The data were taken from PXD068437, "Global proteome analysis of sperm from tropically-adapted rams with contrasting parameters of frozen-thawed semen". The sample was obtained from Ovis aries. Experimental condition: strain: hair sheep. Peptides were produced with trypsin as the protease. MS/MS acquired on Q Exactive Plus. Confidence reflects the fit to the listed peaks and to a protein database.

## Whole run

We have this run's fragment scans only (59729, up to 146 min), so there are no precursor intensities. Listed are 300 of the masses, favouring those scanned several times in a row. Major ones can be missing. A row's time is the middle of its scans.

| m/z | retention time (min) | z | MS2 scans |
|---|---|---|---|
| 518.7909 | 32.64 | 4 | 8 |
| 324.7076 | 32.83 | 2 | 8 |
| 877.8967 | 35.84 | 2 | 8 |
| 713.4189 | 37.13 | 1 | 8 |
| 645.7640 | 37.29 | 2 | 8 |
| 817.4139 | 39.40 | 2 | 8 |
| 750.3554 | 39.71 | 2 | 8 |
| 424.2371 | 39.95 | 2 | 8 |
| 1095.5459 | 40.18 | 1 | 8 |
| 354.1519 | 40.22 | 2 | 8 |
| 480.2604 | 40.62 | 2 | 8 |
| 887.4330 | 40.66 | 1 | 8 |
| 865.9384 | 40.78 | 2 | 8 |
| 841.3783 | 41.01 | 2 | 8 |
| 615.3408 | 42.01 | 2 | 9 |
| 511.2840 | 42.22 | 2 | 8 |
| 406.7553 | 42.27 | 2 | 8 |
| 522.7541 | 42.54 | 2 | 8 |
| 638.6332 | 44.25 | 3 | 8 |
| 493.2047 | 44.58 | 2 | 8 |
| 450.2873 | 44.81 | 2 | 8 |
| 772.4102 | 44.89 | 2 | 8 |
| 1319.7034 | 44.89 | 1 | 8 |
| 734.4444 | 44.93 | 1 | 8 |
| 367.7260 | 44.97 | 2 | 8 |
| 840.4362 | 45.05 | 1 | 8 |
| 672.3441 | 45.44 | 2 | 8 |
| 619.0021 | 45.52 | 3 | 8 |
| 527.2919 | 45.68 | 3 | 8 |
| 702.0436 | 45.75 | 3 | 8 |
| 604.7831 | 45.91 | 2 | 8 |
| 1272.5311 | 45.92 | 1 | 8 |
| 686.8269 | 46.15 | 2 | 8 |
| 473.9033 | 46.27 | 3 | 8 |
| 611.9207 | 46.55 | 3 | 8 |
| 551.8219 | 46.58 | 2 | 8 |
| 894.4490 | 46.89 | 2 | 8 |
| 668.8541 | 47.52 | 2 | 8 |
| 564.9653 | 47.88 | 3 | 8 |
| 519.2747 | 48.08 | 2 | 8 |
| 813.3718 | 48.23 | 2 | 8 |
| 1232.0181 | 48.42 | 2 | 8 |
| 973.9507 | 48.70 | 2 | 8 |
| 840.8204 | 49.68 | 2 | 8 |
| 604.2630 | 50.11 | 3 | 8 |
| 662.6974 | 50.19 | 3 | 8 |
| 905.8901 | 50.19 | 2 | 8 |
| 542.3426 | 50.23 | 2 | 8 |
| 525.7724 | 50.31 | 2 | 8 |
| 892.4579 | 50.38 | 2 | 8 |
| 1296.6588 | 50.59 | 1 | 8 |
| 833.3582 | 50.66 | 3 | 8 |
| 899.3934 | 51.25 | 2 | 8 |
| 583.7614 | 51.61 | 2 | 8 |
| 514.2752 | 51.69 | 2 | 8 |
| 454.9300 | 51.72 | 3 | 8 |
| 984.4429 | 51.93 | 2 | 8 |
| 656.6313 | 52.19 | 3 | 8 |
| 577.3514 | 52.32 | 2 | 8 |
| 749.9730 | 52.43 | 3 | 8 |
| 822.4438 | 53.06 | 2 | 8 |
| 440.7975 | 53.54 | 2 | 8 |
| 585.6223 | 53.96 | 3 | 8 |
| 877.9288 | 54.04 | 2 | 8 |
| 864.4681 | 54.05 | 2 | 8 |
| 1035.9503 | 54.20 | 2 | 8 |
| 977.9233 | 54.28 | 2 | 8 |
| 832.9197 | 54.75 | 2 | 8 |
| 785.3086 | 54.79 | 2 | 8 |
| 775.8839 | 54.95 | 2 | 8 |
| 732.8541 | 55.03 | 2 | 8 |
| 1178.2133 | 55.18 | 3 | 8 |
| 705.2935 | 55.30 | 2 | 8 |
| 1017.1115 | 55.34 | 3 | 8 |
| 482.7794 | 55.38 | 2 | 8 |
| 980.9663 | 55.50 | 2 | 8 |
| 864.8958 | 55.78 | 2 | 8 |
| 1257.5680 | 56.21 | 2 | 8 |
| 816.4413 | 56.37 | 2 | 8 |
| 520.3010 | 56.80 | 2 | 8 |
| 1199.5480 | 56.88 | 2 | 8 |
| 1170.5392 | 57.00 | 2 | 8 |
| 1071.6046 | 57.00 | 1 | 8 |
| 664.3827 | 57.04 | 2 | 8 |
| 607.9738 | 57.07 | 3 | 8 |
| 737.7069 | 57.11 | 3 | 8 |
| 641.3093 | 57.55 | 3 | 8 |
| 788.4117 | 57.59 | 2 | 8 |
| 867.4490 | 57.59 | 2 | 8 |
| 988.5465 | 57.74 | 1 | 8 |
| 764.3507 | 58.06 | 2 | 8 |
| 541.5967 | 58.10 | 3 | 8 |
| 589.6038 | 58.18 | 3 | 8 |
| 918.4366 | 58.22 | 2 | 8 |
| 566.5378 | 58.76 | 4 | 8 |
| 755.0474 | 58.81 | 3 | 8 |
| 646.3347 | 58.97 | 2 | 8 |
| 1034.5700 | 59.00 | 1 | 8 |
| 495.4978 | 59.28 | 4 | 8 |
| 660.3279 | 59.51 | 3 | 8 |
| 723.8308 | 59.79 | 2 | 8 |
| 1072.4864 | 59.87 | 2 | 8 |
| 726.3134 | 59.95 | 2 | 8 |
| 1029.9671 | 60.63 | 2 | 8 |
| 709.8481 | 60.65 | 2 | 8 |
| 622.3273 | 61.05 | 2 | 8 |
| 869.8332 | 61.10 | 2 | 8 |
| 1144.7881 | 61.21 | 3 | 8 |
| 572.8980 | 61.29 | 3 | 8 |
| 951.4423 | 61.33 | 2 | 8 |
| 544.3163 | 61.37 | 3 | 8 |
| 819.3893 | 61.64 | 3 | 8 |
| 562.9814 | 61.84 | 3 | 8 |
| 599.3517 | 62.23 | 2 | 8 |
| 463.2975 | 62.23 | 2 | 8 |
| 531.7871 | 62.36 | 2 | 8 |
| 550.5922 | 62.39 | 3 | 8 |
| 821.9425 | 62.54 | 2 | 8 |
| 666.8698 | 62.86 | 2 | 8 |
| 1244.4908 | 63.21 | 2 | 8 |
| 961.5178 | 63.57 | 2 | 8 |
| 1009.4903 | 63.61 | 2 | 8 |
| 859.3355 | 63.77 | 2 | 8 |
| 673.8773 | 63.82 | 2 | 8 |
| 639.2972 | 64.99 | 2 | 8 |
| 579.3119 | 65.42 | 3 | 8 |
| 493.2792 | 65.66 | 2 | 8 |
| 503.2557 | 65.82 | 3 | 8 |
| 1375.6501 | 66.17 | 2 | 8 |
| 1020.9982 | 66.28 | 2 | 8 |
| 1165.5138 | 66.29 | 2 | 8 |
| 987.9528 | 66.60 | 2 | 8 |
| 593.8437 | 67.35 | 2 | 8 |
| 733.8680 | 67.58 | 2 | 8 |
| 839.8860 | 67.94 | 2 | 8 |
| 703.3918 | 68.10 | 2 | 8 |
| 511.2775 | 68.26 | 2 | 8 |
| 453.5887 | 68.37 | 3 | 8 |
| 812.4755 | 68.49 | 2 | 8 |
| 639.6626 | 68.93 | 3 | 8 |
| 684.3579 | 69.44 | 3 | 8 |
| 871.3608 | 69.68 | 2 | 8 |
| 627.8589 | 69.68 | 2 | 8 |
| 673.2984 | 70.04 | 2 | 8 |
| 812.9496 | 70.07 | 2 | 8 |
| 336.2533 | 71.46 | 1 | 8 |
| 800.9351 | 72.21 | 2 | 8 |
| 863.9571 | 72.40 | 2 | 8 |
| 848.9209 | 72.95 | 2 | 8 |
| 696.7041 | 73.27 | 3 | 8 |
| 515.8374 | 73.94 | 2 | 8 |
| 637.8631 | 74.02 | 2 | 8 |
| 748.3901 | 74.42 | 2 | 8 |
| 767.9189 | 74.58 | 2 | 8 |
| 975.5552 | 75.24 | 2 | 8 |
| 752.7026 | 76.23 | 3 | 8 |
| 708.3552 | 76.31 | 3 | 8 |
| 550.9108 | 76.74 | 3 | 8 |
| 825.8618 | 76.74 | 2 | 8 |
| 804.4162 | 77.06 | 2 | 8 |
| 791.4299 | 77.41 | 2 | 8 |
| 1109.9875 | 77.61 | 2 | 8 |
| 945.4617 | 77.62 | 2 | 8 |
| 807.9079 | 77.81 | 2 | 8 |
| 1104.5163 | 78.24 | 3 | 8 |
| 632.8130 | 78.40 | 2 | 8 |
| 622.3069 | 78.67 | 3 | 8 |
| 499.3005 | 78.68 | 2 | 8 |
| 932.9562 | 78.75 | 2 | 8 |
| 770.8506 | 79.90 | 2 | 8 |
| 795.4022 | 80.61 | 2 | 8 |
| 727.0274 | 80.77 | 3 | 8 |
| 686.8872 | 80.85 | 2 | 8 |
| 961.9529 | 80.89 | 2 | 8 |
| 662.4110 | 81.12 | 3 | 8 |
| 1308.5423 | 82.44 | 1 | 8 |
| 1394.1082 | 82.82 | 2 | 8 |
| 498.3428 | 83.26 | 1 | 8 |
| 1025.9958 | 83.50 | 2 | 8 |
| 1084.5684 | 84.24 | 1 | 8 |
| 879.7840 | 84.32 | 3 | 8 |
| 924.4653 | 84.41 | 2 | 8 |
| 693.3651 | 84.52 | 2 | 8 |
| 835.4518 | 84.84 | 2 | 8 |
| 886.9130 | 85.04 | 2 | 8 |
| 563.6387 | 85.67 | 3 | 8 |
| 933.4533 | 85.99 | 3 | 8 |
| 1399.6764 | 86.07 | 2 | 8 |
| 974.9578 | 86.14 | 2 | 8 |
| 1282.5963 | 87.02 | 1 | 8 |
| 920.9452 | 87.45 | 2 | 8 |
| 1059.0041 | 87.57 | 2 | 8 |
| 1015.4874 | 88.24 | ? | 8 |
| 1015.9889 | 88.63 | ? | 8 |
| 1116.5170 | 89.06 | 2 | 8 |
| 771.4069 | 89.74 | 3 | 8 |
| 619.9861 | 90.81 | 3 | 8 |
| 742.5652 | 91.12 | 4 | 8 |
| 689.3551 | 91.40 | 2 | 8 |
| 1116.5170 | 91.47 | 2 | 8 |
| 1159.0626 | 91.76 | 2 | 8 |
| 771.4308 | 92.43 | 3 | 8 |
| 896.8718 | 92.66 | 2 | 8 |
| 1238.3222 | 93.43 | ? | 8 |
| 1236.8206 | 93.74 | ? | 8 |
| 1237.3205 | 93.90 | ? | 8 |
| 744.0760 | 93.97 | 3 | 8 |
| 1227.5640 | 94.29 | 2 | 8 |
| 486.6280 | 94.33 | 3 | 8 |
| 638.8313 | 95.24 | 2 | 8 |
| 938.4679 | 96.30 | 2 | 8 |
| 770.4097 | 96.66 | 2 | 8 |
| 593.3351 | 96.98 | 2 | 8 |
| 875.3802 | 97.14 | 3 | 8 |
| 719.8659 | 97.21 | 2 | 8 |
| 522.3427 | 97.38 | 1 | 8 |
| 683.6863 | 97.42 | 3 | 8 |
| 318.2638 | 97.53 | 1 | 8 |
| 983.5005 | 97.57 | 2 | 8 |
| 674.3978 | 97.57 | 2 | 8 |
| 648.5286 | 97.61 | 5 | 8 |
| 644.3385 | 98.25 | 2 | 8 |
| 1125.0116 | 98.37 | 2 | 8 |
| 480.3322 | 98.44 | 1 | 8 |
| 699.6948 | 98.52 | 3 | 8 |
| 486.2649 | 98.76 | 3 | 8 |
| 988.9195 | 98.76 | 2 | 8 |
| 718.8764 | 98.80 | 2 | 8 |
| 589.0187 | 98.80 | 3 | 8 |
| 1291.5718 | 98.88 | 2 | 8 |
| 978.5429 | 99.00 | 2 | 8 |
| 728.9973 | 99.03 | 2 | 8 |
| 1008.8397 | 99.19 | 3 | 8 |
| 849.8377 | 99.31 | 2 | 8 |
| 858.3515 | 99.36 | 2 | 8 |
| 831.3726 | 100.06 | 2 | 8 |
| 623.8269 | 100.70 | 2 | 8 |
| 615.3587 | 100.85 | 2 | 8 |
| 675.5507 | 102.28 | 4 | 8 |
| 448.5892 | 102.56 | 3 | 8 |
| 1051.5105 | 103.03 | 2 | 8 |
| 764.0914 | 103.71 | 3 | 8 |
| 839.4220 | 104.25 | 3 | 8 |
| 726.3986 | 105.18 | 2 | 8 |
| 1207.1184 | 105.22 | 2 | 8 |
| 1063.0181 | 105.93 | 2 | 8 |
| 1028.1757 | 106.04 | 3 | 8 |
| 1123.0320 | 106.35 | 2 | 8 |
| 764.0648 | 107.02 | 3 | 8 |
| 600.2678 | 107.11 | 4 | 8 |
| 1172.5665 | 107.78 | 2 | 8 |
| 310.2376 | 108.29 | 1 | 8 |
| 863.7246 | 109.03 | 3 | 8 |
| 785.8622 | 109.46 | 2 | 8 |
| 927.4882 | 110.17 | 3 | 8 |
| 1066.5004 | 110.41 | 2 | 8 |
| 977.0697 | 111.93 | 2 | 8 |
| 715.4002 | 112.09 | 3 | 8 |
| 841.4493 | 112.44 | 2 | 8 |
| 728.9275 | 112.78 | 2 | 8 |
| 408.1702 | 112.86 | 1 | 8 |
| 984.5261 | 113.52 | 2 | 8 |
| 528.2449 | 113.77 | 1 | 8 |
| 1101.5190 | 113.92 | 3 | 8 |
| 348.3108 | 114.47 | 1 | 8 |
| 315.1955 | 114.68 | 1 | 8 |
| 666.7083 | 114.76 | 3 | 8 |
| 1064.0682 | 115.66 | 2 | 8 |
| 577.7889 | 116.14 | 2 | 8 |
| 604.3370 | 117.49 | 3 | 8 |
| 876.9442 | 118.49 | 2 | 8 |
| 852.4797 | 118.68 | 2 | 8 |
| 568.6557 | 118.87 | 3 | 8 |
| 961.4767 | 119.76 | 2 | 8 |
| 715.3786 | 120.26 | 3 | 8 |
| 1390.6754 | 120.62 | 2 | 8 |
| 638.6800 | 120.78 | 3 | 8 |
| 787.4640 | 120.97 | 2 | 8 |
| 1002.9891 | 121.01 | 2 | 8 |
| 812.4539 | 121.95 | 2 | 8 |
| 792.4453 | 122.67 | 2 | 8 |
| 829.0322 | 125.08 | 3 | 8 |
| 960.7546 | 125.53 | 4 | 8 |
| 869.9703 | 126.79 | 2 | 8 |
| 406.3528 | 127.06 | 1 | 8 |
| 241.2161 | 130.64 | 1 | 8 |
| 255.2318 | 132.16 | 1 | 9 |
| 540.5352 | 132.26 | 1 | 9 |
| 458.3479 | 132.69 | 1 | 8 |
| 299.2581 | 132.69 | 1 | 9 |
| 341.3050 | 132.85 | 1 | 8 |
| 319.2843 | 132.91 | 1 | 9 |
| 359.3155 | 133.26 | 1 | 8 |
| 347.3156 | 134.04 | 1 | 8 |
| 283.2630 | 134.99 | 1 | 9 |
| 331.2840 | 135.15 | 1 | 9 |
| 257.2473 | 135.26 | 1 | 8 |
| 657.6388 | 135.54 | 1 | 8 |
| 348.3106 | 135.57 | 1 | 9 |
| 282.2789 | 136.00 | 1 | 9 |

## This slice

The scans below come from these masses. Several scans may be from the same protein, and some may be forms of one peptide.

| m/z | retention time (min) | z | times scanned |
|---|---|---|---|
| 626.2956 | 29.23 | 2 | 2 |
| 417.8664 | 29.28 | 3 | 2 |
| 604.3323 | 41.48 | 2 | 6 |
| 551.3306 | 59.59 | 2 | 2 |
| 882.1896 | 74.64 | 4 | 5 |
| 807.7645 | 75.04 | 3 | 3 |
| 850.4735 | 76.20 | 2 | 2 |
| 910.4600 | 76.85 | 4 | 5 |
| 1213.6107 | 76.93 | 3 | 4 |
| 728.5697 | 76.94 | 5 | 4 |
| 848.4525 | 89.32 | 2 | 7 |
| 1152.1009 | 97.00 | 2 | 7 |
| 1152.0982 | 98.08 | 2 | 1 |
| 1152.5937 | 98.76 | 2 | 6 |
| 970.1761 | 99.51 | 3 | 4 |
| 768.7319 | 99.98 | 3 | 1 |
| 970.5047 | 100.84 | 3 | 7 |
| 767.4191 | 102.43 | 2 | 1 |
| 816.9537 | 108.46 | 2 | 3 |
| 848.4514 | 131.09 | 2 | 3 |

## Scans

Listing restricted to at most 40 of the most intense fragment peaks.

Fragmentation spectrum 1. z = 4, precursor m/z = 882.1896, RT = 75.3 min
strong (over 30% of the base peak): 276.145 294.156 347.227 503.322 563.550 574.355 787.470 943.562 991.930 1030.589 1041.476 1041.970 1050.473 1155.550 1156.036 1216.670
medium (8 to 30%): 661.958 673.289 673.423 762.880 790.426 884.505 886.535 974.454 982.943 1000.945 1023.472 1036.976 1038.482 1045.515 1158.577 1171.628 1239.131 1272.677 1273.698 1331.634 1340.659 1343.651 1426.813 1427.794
Rank 1: GVHPSSC(cam)HGWIIGEHGDSSVPLWSGVNVAGVSLK (0.90)
Source protein: Lactate dehydrogenase C (LDHC, A0AC11EIN3)
Identified fragments: b3-H2O 276.145, b3 294.156, y3 347.227, y5 503.322, y6 574.355, y7 673.423, y8 787.470, y9 886.535, y10 943.562, b19-H2O++ 991.930, b19++ 1000.945, y11 1030.589, b20-H2O++ 1041.476, b20-H2O++ isotope 1041.970, b20++ 1050.473, b22++ 1155.550, y12 1216.670, b12 1331.634, y14 1426.813

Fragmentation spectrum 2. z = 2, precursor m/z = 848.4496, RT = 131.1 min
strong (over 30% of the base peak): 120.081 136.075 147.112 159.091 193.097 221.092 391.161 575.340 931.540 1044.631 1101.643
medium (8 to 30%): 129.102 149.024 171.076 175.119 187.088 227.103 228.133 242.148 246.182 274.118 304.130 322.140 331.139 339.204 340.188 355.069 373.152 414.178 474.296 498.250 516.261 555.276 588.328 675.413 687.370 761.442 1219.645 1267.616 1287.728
Rank 1: GYTSWGIGLSVTDLVK (0.99)
Source protein: Lactate dehydrogenase C (LDHC, A0AC11EIN3)
Identified fragments: y1-H2O 129.102, immonium Y 136.075, y1 147.112, immonium W 159.091, a2 193.097, b2 221.092, internal-GIG 228.133, y2 246.182, internal-SW 274.118, b3-H2O 304.130, b3 322.140, internal-SWG 331.139, b4-H2O 391.161, y4 474.296, y5 575.340, y7 761.442, y9 931.540, y10 1044.631, y11 1101.643, y12 1287.728

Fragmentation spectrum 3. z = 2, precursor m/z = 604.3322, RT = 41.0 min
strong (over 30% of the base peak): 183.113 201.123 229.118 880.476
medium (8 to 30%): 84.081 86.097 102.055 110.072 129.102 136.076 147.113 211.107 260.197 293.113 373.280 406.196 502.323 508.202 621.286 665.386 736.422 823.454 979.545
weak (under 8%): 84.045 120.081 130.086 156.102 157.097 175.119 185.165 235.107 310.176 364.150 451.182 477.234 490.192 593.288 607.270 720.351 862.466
Rank 1: EVVGSAYEIIK (0.99)
Source protein: Lactate dehydrogenase C (LDHC, A0AC11EIN3)
Identified fragments: immonium E-H2O 84.045, immonium K-NH3 84.081, immonium L/I 86.097, a1 102.055, y1-H2O 129.102, y1-NH3 130.086, immonium Y 136.076, y1 147.113, internal-VG 157.097, a2 201.123, b2-H2O 211.107, b2 229.118, internal-AY 235.107, y2 260.197, internal-YE 293.113, b3-H2O 310.176, internal-AYE 364.150, y3 373.280, internal-YEI 406.196, internal-SAYE 451.182, internal-AYEI 477.234, y4 502.323, y5 665.386, y6 736.422, y7 823.454, y8-H2O 862.466, y8 880.476, y9 979.545

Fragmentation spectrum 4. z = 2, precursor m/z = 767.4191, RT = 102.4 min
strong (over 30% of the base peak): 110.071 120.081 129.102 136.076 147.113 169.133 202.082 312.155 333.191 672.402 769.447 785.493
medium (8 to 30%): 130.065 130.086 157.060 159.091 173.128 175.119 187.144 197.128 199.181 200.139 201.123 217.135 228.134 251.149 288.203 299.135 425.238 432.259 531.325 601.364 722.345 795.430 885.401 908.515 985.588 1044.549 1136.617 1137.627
Rank 1: SNPVDILTYVVWK (0.99)
Source protein: Lactate dehydrogenase C (LDHC, A0AC11EIN3)
Identified fragments: y1-H2O 129.102, y1-NH3 130.086, immonium Y 136.076, y1 147.113, immonium W 159.091, b2 202.082, b3 299.135, internal-PVD 312.155, y2 333.191, internal-PVDI 425.238, y3 432.259, y4 531.325, y6 795.430, y7 908.515, y9 1136.617, y9 isotope 1137.627

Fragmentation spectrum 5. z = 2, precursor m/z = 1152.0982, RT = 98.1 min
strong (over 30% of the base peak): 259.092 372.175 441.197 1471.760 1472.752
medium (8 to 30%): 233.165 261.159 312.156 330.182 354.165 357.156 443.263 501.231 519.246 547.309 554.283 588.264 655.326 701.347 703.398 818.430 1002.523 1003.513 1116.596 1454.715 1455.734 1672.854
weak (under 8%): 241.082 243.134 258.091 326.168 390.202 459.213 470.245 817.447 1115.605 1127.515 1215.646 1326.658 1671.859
Rank 1: EEIFLSIPC(cam)VLGQNGVSDVVK (0.99)
Source protein: Lactate dehydrogenase C (LDHC, A0AC11EIN3)
Identified fragments: internal-IF-CO 233.165, b2-H2O 241.082, internal-EI 243.134, internal-PC(cam) 258.091, b2 259.092, internal-IF 261.159, b3-H2O 354.165, b3 372.175, internal-EIF 390.202, internal-IPC(cam)V 470.245, b4-H2O 501.231, b4 519.246, y5 547.309, internal-PC(cam)VLGQ 655.326, b6-H2O 701.347, y7 703.398, y8 817.447, y10 1002.523, y11 1115.605, y14 1471.760, y14 isotope 1472.752, y16 1671.859, y16 isotope 1672.854

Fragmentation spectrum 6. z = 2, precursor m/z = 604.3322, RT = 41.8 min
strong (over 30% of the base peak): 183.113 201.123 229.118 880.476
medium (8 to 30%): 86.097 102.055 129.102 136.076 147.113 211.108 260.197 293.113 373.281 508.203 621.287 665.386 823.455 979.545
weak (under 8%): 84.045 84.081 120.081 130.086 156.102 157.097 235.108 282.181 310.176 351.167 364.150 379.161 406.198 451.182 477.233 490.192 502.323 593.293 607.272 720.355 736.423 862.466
Same precursor as scan 3. The peaks in common include that scan's y2, y3, y4, y5, y6, y7, y8 and y9.
Rank 1: EVVGSAYEIIK (0.99)
Source protein: Lactate dehydrogenase C (LDHC, A0AC11EIN3)
Identified fragments: immonium E-H2O 84.045, immonium K-NH3 84.081, immonium L/I 86.097, a1 102.055, y1-H2O 129.102, y1-NH3 130.086, immonium Y 136.076, y1 147.113, internal-VG 157.097, a2 201.123, b2-H2O 211.108, b2 229.118, internal-AY 235.108, y2 260.197, internal-YE 293.113, b3-H2O 310.176, internal-AYE 364.150, y3 373.281, internal-GSAY 379.161, internal-YEI 406.198, internal-SAYE 451.182, internal-AYEI 477.233, y4 502.323, y5 665.386, y6 736.423, y7 823.455, y8-H2O 862.466, y8 880.476, y9 979.545

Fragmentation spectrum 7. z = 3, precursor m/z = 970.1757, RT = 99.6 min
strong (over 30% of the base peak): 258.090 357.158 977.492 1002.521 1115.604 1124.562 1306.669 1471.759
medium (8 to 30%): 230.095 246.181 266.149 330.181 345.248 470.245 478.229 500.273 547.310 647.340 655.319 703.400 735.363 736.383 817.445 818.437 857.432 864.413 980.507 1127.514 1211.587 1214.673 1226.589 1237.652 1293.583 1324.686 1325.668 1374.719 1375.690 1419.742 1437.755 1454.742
Relative to scan 5, this peptide measures about 605.32 Da heavier. Recurring here: that scan's y5, y7, y8, y10, y11 and y14. Moved by the same mass: scan 5's b2 to 864.413 (b8 here), b3 to 977.492 (b9 here), b4 to 1124.562 (b10 here).
Rank 1: GSYGIKEEIFLSIPC(cam)VLGQNGVSDVVK (0.99)
Source protein: Lactate dehydrogenase C (LDHC, A0AC11EIN3)
Identified fragments: internal-PC(cam)-CO 230.095, y2 246.181, internal-PC(cam) 258.090, y3 345.248, internal-PC(cam)V 357.158, internal-IPC(cam)V 470.245, b5 478.229, internal-IKEE 500.273, y5 547.310, internal-PC(cam)VLGQ 655.319, y7 703.400, b7 735.363, y14++ 736.383, y8 817.445, b8 864.413, b9 977.492, y10 1002.521, y11 1115.604, b10 1124.562, y12 1214.673, b11 1237.652, b12-H2O 1306.669, b12 1324.686, y13 1374.719, b13-H2O 1419.742, b13 1437.755, y14-NH3 1454.742, y14 1471.759

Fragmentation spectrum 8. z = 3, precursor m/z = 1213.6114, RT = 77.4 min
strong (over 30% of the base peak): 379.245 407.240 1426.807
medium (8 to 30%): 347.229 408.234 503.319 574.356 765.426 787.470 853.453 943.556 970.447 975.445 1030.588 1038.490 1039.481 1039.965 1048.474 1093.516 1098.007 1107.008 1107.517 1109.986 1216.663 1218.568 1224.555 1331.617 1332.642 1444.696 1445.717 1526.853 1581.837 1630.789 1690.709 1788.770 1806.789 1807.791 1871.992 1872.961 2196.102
Compared with scan 1, the neutral mass is about 113.08 Da heavier. Shared peaks include scan 1's y3, y5, y6, y8, y10, y11, y12 and y14. Moved by the same mass, divided by the ion's charge: that scan's b3 to 407.240 (b4 here), b20++ to 1107.008 (b21++ here).
Rank 1: LGVHPSSC(cam)HGWIIGEHGDSSVPLWSGVNVAGVSLK (0.90)
Source protein: Lactate dehydrogenase C (LDHC, A0AC11EIN3)
Identified fragments: y3 347.229, a4 379.245, b4 407.240, y5 503.319, y6 574.356, y8 787.470, y10 943.556, b18++ 970.447, b9 975.445, y11 1030.588, b20-H2O++ 1048.474, b21-H2O++ 1098.007, b21++ 1107.008, b21++ isotope 1107.517, y12 1216.663, b12 1331.617, y14 1426.807, b15 1630.789, y19 1871.992

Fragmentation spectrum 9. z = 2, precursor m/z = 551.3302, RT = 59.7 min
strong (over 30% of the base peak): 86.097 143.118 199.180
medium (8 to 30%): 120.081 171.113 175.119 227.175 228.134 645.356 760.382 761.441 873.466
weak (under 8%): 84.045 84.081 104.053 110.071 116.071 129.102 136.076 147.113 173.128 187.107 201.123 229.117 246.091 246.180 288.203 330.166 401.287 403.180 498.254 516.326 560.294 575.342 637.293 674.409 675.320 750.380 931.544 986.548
Compared with scan 2, this peptide measures about 594.24 Da lighter. Shared peaks include scan 2's y1, y2, y5, y7 and y9.
Rank 1: GIGLSVTDLVK (0.99)
Source protein: Lactate dehydrogenase C (LDHC, A0AC11EIN3)
Identified fragments: immonium K-NH3 84.081, immonium L/I 86.097, y1-H2O 129.102, a2 143.118, y1 147.113, b2 171.113, internal-LS-CO 173.128, internal-SV 187.107, internal-LS 201.123, b3 228.134, internal-DL 229.117, y2 246.180, internal-TDL 330.166, internal-SVTD 403.180, y5 575.342, y6 674.409, y7 761.441, y9 931.544

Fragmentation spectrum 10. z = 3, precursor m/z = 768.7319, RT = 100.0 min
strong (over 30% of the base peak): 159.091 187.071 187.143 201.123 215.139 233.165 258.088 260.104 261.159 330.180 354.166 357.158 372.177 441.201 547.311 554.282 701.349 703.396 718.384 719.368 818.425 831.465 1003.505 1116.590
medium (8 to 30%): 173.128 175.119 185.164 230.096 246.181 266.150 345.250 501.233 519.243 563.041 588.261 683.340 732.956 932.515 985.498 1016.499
Relative to scan 5, this peptide measures about 0.99 Da heavier. Shared peaks include scan 5's b3, b4, y5 and y7. Shifted by that mass: that scan's y8 to 818.425, y10 to 1003.505, y11 to 1116.590.
Rank 1: EEIFLSIPC(cam)VLGQN(deam)GVSDVVK (0.99)
Source protein: Lactate dehydrogenase C (LDHC, A0AC11EIN3)
Identified fragments: y3++ 173.128, y2 246.181, y3 345.250, b3-H2O 354.166, internal-PC(cam)V 357.158, b3 372.177, b4-H2O 501.233, b4 519.243, y5 547.311, b6-H2O 701.349, y7 703.396, b6 719.368, y8 818.425, y10-H2O 985.498, y10 1003.505, y11 1116.590

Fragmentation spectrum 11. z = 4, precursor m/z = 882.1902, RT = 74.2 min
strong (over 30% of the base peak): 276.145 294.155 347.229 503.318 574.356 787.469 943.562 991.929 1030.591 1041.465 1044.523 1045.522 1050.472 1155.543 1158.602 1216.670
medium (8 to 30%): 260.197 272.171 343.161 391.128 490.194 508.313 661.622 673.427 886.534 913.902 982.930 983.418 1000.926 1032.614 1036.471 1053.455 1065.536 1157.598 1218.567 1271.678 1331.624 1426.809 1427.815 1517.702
The same precursor as scan 1. The peaks in common include scan 1's y6, y7, y8, y9, y10, y11, y12 and y14.
Rank 1: GVHPSSC(cam)HGWIIGEHGDSSVPLWSGVNVAGVSLK (0.99)
Source protein: Lactate dehydrogenase C (LDHC, A0AC11EIN3)
Identified fragments: y2 260.197, b3-H2O 276.145, b3 294.155, y3 347.229, y5 503.318, y6 574.356, y7 673.427, y8 787.469, y9 886.534, b17++ 913.902, y10 943.562, b19-H2O++ 991.929, b19++ 1000.926, y11 1030.591, b20-H2O++ 1041.465, b20++ 1050.472, b22++ 1155.543, y12 1216.670, b12 1331.624, y14 1426.809, y14 isotope 1427.815, b14 1517.702

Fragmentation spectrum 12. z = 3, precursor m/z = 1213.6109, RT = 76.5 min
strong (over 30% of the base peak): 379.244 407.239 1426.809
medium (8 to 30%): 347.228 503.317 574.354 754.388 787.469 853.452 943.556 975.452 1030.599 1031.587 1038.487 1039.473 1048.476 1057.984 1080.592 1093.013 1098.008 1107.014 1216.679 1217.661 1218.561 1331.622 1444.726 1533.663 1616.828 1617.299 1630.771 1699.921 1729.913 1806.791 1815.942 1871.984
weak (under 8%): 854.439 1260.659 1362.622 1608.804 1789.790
The same precursor as scan 8. The peaks in common include scan 8's y5, y6, y8, y10, y11, y12, y14 and y19.
Rank 1: LGVHPSSC(cam)HGWIIGEHGDSSVPLWSGVNVAGVSLK (0.90)
Source protein: Lactate dehydrogenase C (LDHC, A0AC11EIN3)
Identified fragments: y3 347.228, a4 379.244, b4 407.239, y5 503.317, y6 574.354, y8 787.469, y10 943.556, b9 975.452, y11 1030.599, b20-H2O++ 1048.476, b21-H2O++ 1098.008, b21++ 1107.014, y12 1216.679, b11 1218.561, b12 1331.622, y14 1426.809, b13 1444.726, y31++ 1616.828, b15 1630.771, y17 1699.921, y19 1871.984

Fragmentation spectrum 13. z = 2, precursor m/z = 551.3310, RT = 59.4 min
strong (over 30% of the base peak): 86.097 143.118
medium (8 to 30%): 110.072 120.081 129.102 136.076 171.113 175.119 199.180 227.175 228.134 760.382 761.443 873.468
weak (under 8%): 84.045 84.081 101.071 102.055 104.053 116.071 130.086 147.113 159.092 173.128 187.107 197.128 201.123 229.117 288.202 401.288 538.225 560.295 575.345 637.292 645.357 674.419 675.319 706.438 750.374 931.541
The same precursor as scan 9 and at about the same time. Recurring here: scan 9's b2, b3, y1, y5, y6, y7 and y9.
Rank 1: GIGLSVTDLVK (0.99)
Source protein: Lactate dehydrogenase C (LDHC, A0AC11EIN3)
Identified fragments: immonium K-NH3 84.081, immonium L/I 86.097, y1-H2O 129.102, y1-NH3 130.086, a2 143.118, y1 147.113, b2 171.113, internal-LS-CO 173.128, internal-SV 187.107, internal-LS 201.123, b3 228.134, internal-DL 229.117, y5 575.345, y6 674.419, y7 761.443, y9 931.541

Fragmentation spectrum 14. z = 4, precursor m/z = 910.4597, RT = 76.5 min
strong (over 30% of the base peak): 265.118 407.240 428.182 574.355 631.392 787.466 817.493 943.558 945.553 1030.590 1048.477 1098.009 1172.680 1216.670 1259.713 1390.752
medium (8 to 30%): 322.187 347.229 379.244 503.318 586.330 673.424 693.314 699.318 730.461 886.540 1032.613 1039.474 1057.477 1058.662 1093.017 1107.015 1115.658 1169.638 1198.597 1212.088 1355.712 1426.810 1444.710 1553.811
Same neutral mass as scan 12, in a different charge state and at about the same time. The peaks in common include that scan's y3, y5, y6, y8, y10, y11, y12 and y14.
Rank 1: LGVHPSSC(cam)HGWIIGEHGDSSVPLWSGVNVAGVSLK (0.90)
Source protein: Lactate dehydrogenase C (LDHC, A0AC11EIN3)
Identified fragments: y3 347.229, a4 379.244, b4 407.240, y5 503.318, y6 574.355, y7 673.424, y8 787.466, y9 886.540, y10 943.558, y11 1030.590, b20-H2O++ 1048.477, b20++ 1057.477, b21-H2O++ 1098.009, b21++ 1107.015, b23++ 1212.088, y12 1216.670, y14 1426.810, b13 1444.710

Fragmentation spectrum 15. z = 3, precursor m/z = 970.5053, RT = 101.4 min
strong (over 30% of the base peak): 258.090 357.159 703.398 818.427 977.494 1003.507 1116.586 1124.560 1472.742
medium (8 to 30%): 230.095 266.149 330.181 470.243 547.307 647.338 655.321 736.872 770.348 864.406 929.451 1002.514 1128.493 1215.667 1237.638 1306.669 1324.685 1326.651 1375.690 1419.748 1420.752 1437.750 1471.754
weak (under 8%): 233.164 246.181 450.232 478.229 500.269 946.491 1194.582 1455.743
Compared with scan 7, the neutral mass is about 0.99 Da heavier. Shared peaks include that scan's b9, b10, b11, b12, b13, y2, y5 and y7. Moved by the same mass: that scan's y8 to 818.427, y10 to 1003.507, y11 to 1116.586, y12 to 1215.667, y13 to 1375.690.
Rank 1: GSYGIKEEIFLSIPC(cam)VLGQN(deam)GVSDVVK (0.99)
Source protein: Lactate dehydrogenase C (LDHC, A0AC11EIN3)
Identified fragments: internal-PC(cam)-CO 230.095, y2 246.181, internal-PC(cam) 258.090, internal-PC(cam)V 357.159, a5 450.232, internal-IPC(cam)V 470.243, b5 478.229, internal-IKEE 500.269, y5 547.307, internal-PC(cam)VLGQ 655.321, y7 703.398, y14++ 736.872, y8 818.427, b8 864.406, y9-NH3 929.451, y9 946.491, b9 977.494, y10 1003.507, y11 1116.586, b10 1124.560, y12 1215.667, b11 1237.638, b12-H2O 1306.669, b12 1324.685, y13 1375.690, b13-H2O 1419.748, b13-NH3 1420.752, b13 1437.750, y14 1472.742

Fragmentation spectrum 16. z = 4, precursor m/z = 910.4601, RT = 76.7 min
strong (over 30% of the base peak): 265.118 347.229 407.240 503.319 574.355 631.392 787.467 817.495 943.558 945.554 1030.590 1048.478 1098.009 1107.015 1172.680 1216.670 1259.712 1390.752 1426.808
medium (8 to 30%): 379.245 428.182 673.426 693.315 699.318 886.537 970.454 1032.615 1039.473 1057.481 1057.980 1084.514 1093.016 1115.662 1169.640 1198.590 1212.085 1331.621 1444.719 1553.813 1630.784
Same neutral mass as scan 12, at another charge and at about the same time. Recurring here: that scan's y3, y5, y6, y8, y10, y11, y12 and y14.
Rank 1: LGVHPSSC(cam)HGWIIGEHGDSSVPLWSGVNVAGVSLK (0.90)
Source protein: Lactate dehydrogenase C (LDHC, A0AC11EIN3)
Identified fragments: y3 347.229, a4 379.245, b4 407.240, y5 503.319, y6 574.355, y7 673.426, y8 787.467, y9 886.537, y10 943.558, b18++ 970.454, y11 1030.590, b20-H2O++ 1048.478, b20++ 1057.481, b20++ isotope 1057.980, b21-H2O++ 1098.009, b21++ 1107.015, b23++ 1212.085, y12 1216.670, y14 1426.808, b13 1444.719, b15 1630.784

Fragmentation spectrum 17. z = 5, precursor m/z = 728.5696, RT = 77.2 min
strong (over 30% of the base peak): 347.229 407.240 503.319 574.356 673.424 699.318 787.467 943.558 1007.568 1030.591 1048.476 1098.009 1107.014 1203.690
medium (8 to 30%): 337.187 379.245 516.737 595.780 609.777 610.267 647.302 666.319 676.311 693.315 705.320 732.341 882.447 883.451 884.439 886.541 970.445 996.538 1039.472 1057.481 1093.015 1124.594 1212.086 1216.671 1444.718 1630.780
Same neutral mass as scan 16, at another charge. Recurring here: scan 16's y5, y6, y7, y8, y9, y10, y11 and y12.
Rank 1: LGVHPSSC(cam)HGWIIGEHGDSSVPLWSGVNVAGVSLK (0.99)
Source protein: Lactate dehydrogenase C (LDHC, A0AC11EIN3)
Identified fragments: y3 347.229, a4 379.245, b4 407.240, y5 503.319, b10++ 516.737, y6 574.356, b11++ 609.777, b18+++ 647.302, b12++ 666.319, y7 673.424, b19+++ 676.311, b20+++ 705.320, y8 787.467, y9 886.541, y10 943.558, b18++ 970.445, y11 1030.591, b20-H2O++ 1048.476, b20++ 1057.481, b21-H2O++ 1098.009, b21++ 1107.014, b23++ 1212.086, y12 1216.671, b13 1444.718, b15 1630.780

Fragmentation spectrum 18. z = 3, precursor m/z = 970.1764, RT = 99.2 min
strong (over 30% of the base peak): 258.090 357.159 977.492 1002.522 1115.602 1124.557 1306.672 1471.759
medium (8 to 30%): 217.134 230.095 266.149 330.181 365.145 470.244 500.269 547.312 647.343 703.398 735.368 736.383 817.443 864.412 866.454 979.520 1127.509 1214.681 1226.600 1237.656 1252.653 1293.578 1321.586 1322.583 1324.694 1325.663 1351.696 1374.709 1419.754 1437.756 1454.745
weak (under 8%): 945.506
The same precursor as scan 7 and at about the same time. The peaks in common include scan 7's y7, y8, y10, y11, y12, y13, y14 and y14++.
Rank 1: GSYGIKEEIFLSIPC(cam)VLGQNGVSDVVK (0.99)
Source protein: Lactate dehydrogenase C (LDHC, A0AC11EIN3)
Identified fragments: internal-PC(cam)-CO 230.095, internal-PC(cam) 258.090, internal-PC(cam)V 357.159, b4 365.145, internal-IPC(cam)V 470.244, internal-IKEE 500.269, y5 547.312, y7 703.398, b7 735.368, y14++ 736.383, y8 817.443, b8 864.412, y9 945.506, b9 977.492, y10 1002.522, y11 1115.602, b10 1124.557, y12 1214.681, b11 1237.656, b12-H2O 1306.672, b12 1324.694, y13 1374.709, b13-H2O 1419.754, b13 1437.756, y14-NH3 1454.745, y14 1471.759

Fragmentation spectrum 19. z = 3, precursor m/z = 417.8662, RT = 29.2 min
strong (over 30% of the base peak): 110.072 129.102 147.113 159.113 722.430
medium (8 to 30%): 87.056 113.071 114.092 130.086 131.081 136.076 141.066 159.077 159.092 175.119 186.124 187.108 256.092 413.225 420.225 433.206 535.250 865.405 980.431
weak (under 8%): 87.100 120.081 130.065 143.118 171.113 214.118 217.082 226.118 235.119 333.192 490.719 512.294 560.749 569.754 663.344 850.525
Rank 1: LGTDSDKDSWK (0.99)
Source protein: Lactate dehydrogenase C (LDHC, A0AC11EIN3)
Identified fragments: y1-H2O 129.102, y1-NH3 130.086, a2 143.118, y1 147.113, immonium W 159.092, b2 171.113, y2 333.192, y3 420.225, y7++ 433.206, y8++ 490.719, y4 535.250, y10-H2O++ 560.749, y10++ 569.754, y5 663.344, y7 865.405, y8 980.431

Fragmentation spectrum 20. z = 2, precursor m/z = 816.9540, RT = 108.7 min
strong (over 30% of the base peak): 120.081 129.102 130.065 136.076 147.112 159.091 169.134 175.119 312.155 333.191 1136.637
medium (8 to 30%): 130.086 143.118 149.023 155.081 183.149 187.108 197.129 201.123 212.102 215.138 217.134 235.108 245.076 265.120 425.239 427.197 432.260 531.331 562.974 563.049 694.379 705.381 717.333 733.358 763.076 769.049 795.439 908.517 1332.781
Relative to scan 4, the neutral mass is about 99.07 Da heavier. Shared peaks include that scan's y1, y2, y3, y4, y6, y7 and y9.
Rank 1: VSNPVDILTYVVWK (0.99)
Source protein: Lactate dehydrogenase C (LDHC, A0AC11EIN3)
Identified fragments: y1-H2O 129.102, y1-NH3 130.086, immonium Y 136.076, y1 147.112, immonium W 159.091, b2 187.108, internal-PVD 312.155, y2 333.191, internal-PVDI 425.239, y3 432.260, y4 531.331, y5 694.379, y6 795.439, y7 908.517, y9 1136.637

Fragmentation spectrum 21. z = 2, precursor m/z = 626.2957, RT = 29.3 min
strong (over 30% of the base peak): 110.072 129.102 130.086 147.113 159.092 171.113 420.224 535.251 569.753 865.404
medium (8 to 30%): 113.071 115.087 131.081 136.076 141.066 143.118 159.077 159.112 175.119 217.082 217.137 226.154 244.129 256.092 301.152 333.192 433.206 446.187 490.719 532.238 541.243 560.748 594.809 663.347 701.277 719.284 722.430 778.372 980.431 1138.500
The same neutral mass as scan 19, at another charge and at about the same time. The peaks in common include scan 19's y3, y4, y5, y7, y7++, y8, y8++ and y10++.
Rank 1: LGTDSDKDSWK (0.99)
Source protein: Lactate dehydrogenase C (LDHC, A0AC11EIN3)
Identified fragments: y1-H2O 129.102, y1-NH3 130.086, internal-GT-CO 131.081, internal-GT-H2O 141.066, a2 143.118, y1 147.113, internal-GT 159.077, immonium W 159.092, b2 171.113, internal-TD 217.082, internal-DK 244.129, y2 333.192, y3 420.224, y7++ 433.206, internal-DSDK 446.187, y8++ 490.719, y9-H2O++ 532.238, y4 535.251, y9++ 541.243, y10-H2O++ 560.748, y10++ 569.753, y5 663.347, y6 778.372, y7 865.404, y8 980.431, y10 1138.500

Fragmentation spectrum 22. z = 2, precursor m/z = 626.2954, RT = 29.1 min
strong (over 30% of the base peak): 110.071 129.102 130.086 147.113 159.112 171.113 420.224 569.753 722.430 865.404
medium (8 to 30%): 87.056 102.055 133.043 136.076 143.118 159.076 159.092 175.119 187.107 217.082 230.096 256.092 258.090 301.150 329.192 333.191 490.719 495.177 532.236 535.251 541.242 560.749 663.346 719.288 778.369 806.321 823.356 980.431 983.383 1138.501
The same neutral mass as scan 19, in a different charge state and at about the same time. Shared peaks include scan 19's y2, y3, y4, y5, y7, y8, y8++ and y10++.
Rank 1: LGTDSDKDSWK (0.99)
Source protein: Lactate dehydrogenase C (LDHC, A0AC11EIN3)
Identified fragments: y1-H2O 129.102, y1-NH3 130.086, a2 143.118, y1 147.113, internal-GT 159.076, immonium W 159.092, b2 171.113, internal-TD 217.082, y2 333.191, y3 420.224, y8++ 490.719, y9-H2O++ 532.236, y4 535.251, y9++ 541.242, y10-H2O++ 560.749, y10++ 569.753, y5 663.346, y6 778.369, y7 865.404, y8 980.431, y10 1138.501

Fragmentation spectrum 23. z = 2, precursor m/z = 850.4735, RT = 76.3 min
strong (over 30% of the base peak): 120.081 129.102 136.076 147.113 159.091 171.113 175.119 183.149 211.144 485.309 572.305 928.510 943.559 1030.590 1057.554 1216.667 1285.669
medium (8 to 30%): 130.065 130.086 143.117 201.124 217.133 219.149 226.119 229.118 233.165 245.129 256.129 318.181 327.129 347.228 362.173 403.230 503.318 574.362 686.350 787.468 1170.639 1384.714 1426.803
Compared with scan 1, the neutral mass is about 1825.80 Da lighter. Shared peaks include scan 1's y3, y5, y8, y10, y11, y12 and y14.
Rank 1: SSVPLWSGVNVAGVSLK (0.99)
Source protein: Lactate dehydrogenase C (LDHC, A0AC11EIN3)
Identified fragments: y1-H2O 129.102, y1-NH3 130.086, y1 147.113, immonium W 159.091, b3-H2O 256.129, y3 347.228, y5-H2O 485.309, y5 503.318, y8 787.468, y10 943.559, y11 1030.590, y12 1216.667, y14 1426.803

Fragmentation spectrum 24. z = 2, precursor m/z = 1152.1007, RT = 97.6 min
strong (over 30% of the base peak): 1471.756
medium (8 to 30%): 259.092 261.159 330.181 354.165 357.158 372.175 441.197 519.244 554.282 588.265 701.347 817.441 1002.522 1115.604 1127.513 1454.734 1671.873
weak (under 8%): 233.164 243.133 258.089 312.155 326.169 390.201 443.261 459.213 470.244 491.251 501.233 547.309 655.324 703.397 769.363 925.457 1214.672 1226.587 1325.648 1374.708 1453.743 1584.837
Same precursor as scan 5 and at about the same time. The peaks in common include scan 5's b4, y5, y7, y8, y10, y11, y14 and y16.
Rank 1: EEIFLSIPC(cam)VLGQNGVSDVVK (0.99)
Source protein: Lactate dehydrogenase C (LDHC, A0AC11EIN3)
Identified fragments: internal-IF-CO 233.164, internal-EI 243.133, internal-PC(cam) 258.089, b2 259.092, internal-IF 261.159, b3-H2O 354.165, internal-PC(cam)V 357.158, b3 372.175, internal-EIF 390.201, internal-IPC(cam)V 470.244, a4 491.251, b4-H2O 501.233, b4 519.244, y5 547.309, internal-PC(cam)VLGQ 655.324, b6-H2O 701.347, y7 703.397, y8 817.441, y10 1002.522, y11 1115.604, y12 1214.672, y13 1374.708, y14-H2O 1453.743, y14-NH3 1454.734, y14 1471.756, y15 1584.837, y16 1671.873

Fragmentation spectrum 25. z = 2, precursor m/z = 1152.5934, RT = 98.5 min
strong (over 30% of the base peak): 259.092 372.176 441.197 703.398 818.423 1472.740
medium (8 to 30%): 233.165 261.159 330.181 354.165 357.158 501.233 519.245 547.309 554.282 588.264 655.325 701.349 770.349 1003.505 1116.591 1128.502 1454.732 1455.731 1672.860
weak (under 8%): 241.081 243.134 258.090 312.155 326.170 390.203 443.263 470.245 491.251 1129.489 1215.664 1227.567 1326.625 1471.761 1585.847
The same neutral mass as scan 10, in a different charge state, but 2 min earlier. Shared peaks include scan 10's b3, b4, y5, y7, y8, y10 and y11.
Rank 1: EEIFLSIPC(cam)VLGQN(deam)GVSDVVK (0.99)
Source protein: Lactate dehydrogenase C (LDHC, A0AC11EIN3)
Identified fragments: internal-IF-CO 233.165, b2-H2O 241.081, internal-EI 243.134, internal-PC(cam) 258.090, b2 259.092, internal-IF 261.159, b3-H2O 354.165, internal-PC(cam)V 357.158, b3 372.176, internal-EIF 390.203, internal-IPC(cam)V 470.245, a4 491.251, b4-H2O 501.233, b4 519.245, y5 547.309, internal-PC(cam)VLGQ 655.325, b6-H2O 701.349, y7 703.398, y8 818.423, y10 1003.505, y11 1116.591, y12 1215.664, y14-H2O 1454.732, y14-H2O isotope 1455.731, y14 1472.740, y16 1672.860

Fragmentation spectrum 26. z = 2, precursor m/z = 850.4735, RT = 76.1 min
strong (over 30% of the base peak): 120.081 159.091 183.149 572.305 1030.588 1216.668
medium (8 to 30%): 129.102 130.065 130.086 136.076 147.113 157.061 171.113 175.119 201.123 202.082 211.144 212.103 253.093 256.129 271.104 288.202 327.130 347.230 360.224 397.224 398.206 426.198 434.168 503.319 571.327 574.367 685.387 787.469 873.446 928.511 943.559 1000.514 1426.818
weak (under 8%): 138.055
Same precursor as scan 23 and at about the same time. Shared peaks include scan 23's y1, y3, y5, y8, y10, y11, y12 and y14.
Rank 1: SSVPLWSGVNVAGVSLK (0.99)
Source protein: Lactate dehydrogenase C (LDHC, A0AC11EIN3)
Identified fragments: y1-H2O 129.102, y1-NH3 130.086, y1 147.113, b2-H2O 157.061, immonium W 159.091, b3-H2O 256.129, y3 347.230, internal-PLW 397.224, y5 503.319, y8 787.469, y10 943.559, y11 1030.588, y12 1216.668, y14 1426.818

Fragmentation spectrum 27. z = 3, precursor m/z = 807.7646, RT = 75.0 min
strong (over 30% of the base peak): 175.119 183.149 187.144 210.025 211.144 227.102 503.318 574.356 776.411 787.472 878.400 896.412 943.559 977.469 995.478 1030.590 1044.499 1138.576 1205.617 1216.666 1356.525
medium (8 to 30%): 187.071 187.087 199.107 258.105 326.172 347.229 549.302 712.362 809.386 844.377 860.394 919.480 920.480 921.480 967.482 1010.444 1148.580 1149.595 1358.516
Against scan 23, this peptide measures about 721.34 Da heavier. The peaks in common include that scan's y3, y5, y8, y10, y11 and y12.
Rank 1: IIGEHGDSSVPLWSGVNVAGVSLK (0.90)
Source protein: Lactate dehydrogenase C (LDHC, A0AC11EIN3)
Identified fragments: internal-PL-CO 183.149, internal-GE 187.071, internal-PL 211.144, y3 347.229, y5 503.318, y6 574.356, y8 787.472, b8 809.386, b9-H2O 878.400, b9 896.412, y10 943.559, a10 967.482, b10-H2O 977.469, b10 995.478, y11 1030.590, b12 1205.617, y12 1216.666

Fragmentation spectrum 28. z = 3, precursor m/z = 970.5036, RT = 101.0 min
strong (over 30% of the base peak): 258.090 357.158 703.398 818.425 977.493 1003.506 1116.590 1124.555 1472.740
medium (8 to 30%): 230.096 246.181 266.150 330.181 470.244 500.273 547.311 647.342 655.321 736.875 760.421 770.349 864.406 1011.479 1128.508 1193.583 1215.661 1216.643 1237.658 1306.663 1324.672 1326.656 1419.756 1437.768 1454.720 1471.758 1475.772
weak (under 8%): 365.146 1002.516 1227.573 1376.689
Same precursor as scan 15 and at about the same time. Shared peaks include that scan's y5, y7, y8, y10, y11, y12, y14 and y14++.
Rank 1: GSYGIKEEIFLSIPC(cam)VLGQN(deam)GVSDVVK (0.99)
Source protein: Lactate dehydrogenase C (LDHC, A0AC11EIN3)
Identified fragments: internal-PC(cam)-CO 230.096, y2 246.181, internal-PC(cam) 258.090, internal-PC(cam)V 357.158, b4 365.146, internal-IPC(cam)V 470.244, internal-IKEE 500.273, y5 547.311, internal-PC(cam)VLGQ 655.321, y7 703.398, y14++ 736.875, y8 818.425, b8 864.406, b9 977.493, y10 1003.506, y11 1116.590, b10 1124.555, y12 1215.661, y22++ 1216.643, b11 1237.658, b12-H2O 1306.663, b12 1324.672, b13-H2O 1419.756, b13 1437.768, y14-H2O 1454.720, y14 1472.740

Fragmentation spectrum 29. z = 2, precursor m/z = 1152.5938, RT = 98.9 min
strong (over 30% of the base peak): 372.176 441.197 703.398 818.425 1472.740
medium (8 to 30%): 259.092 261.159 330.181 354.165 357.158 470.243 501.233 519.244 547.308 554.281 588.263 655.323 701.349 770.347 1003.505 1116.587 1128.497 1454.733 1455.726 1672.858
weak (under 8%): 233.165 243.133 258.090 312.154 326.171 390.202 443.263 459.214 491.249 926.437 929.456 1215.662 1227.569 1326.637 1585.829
Same precursor as scan 25 and at about the same time. Shared peaks include scan 25's y5, y7, y8, y10, y11, y12, y14 and y16.
Rank 1: EEIFLSIPC(cam)VLGQN(deam)GVSDVVK (0.99)
Source protein: Lactate dehydrogenase C (LDHC, A0AC11EIN3)
Identified fragments: internal-IF-CO 233.165, internal-EI 243.133, internal-PC(cam) 258.090, b2 259.092, internal-IF 261.159, b3-H2O 354.165, internal-PC(cam)V 357.158, b3 372.176, internal-EIF 390.202, internal-IPC(cam)V 470.243, a4 491.249, b4-H2O 501.233, b4 519.244, y5 547.308, internal-PC(cam)VLGQ 655.323, b6-H2O 701.349, y7 703.398, y8 818.425, y9-NH3 929.456, y10 1003.505, y11 1116.587, y12 1215.662, y14-H2O 1454.733, y14-NH3 1455.726, y14 1472.740, y15 1585.829, y16 1672.858

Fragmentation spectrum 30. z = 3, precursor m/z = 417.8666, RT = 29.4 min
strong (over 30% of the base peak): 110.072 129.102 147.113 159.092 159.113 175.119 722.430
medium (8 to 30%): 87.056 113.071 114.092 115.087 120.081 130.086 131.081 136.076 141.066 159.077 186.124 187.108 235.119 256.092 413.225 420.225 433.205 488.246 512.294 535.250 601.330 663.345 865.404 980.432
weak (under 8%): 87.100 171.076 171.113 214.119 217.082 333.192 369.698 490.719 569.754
Same neutral mass as scan 21, in a different charge state and at about the same time. The peaks in common include that scan's y3, y4, y5, y7, y7++, y8, y8++ and y10++.
Rank 1: LGTDSDKDSWK (0.99)
Source protein: Lactate dehydrogenase C (LDHC, A0AC11EIN3)
Identified fragments: y1-H2O 129.102, y1-NH3 130.086, y1 147.113, immonium W 159.092, b2 171.113, y2 333.192, y3 420.225, y7++ 433.205, y8++ 490.719, y4 535.250, y10++ 569.754, y5 663.345, y7 865.404, y8 980.432

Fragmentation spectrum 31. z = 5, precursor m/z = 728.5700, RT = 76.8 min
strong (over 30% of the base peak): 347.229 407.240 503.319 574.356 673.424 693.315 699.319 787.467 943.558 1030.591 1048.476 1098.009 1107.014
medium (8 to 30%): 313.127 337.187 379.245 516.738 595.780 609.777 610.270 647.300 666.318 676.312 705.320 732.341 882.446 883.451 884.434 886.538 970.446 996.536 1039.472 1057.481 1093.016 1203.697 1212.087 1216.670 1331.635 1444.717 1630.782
Same neutral mass as scan 8, at another charge. The peaks in common include that scan's b21++, y3, y5, y6, y8, y10, y11 and y12.
Rank 1: LGVHPSSC(cam)HGWIIGEHGDSSVPLWSGVNVAGVSLK (0.99)
Source protein: Lactate dehydrogenase C (LDHC, A0AC11EIN3)
Identified fragments: y3 347.229, a4 379.245, b4 407.240, y5 503.319, b10++ 516.738, y6 574.356, b11++ 609.777, b18+++ 647.300, b12++ 666.318, y7 673.424, b19+++ 676.312, b20+++ 705.320, y8 787.467, y9 886.538, y10 943.558, b18++ 970.446, y11 1030.591, b20-H2O++ 1048.476, b20++ 1057.481, b21-H2O++ 1098.009, b21++ 1107.014, b23++ 1212.087, y12 1216.670, b12 1331.635, b13 1444.717, b15 1630.782

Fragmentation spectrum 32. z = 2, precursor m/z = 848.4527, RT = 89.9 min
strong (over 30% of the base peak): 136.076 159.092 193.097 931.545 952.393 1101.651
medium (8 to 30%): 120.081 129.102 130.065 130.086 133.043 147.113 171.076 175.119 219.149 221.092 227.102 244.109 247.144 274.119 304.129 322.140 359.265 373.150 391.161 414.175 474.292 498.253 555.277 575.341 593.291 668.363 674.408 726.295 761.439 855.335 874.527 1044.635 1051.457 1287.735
Same precursor as scan 2, but 41 min earlier. Recurring here: scan 2's y1, y4, y5, y7, y9, y10, y11 and y12.
Rank 1: GYTSWGIGLSVTDLVK (0.99)
Source protein: Lactate dehydrogenase C (LDHC, A0AC11EIN3)
Identified fragments: y1-H2O 129.102, y1-NH3 130.086, immonium Y 136.076, y1 147.113, immonium W 159.092, a2 193.097, b2 221.092, internal-WG 244.109, internal-SW 274.119, b3-H2O 304.129, b3 322.140, y3 359.265, b4-H2O 391.161, y4 474.292, y5 575.341, y6 674.408, y7 761.439, y8 874.527, y9 931.545, y10 1044.635, y11 1101.651, y12 1287.735
Another precursor seems to contribute: VFYPELGNIGC(cam)MIVPEC(cam)NNYR (3+), giving y1 175.119, b2 247.144, y5 726.295, y6 855.335, y7 952.393, y8 1051.457

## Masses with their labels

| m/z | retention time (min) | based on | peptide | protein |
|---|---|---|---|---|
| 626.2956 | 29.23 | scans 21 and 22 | LGTDSDKDSWK | LDHC |
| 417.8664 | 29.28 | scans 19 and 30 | LGTDSDKDSWK | LDHC |
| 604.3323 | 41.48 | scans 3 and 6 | EVVGSAYEIIK | LDHC |
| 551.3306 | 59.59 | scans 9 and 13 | GIGLSVTDLVK | LDHC |
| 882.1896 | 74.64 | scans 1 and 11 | GVHPSSC(cam)HGWIIGEHGDSSVPLWSGVNVAGVSLK | LDHC |
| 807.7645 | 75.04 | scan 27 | IIGEHGDSSVPLWSGVNVAGVSLK | LDHC |
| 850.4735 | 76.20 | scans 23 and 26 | SSVPLWSGVNVAGVSLK | LDHC |
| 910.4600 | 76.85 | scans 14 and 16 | LGVHPSSC(cam)HGWIIGEHGDSSVPLWSGVNVAGVSLK | LDHC |
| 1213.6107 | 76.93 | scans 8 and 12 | LGVHPSSC(cam)HGWIIGEHGDSSVPLWSGVNVAGVSLK | LDHC |
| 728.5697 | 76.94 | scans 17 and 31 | LGVHPSSC(cam)HGWIIGEHGDSSVPLWSGVNVAGVSLK | LDHC |
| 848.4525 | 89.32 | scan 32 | GYTSWGIGLSVTDLVK | LDHC |
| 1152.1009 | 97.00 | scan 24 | EEIFLSIPC(cam)VLGQNGVSDVVK | LDHC |
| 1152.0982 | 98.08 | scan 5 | EEIFLSIPC(cam)VLGQNGVSDVVK | LDHC |
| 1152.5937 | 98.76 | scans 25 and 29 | EEIFLSIPC(cam)VLGQN(deam)GVSDVVK | LDHC |
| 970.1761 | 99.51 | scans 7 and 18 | GSYGIKEEIFLSIPC(cam)VLGQNGVSDVVK | LDHC |
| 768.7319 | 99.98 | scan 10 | EEIFLSIPC(cam)VLGQN(deam)GVSDVVK | LDHC |
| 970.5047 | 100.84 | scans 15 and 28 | GSYGIKEEIFLSIPC(cam)VLGQN(deam)GVSDVVK | LDHC |
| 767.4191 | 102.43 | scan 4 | SNPVDILTYVVWK | LDHC |
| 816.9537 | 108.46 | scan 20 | VSNPVDILTYVVWK | LDHC |
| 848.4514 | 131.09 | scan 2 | GYTSWGIGLSVTDLVK | LDHC |

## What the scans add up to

- Scans 1, 2, 3, 4, 5, 6, 7, 8, 9, 10, 11, 12, 13, 14, 15, 16, 17, 18, 19, 20, 21, 22, 23, 24, 25, 26, 27, 28, 29, 30, 31 and 32: 12 peptides of Lactate dehydrogenase C (LDHC, A0AC11EIN3). These scans cover residues 136-149, 178-212, 218-228, 233-243, 246-261 and 279-305 of its 332 residues.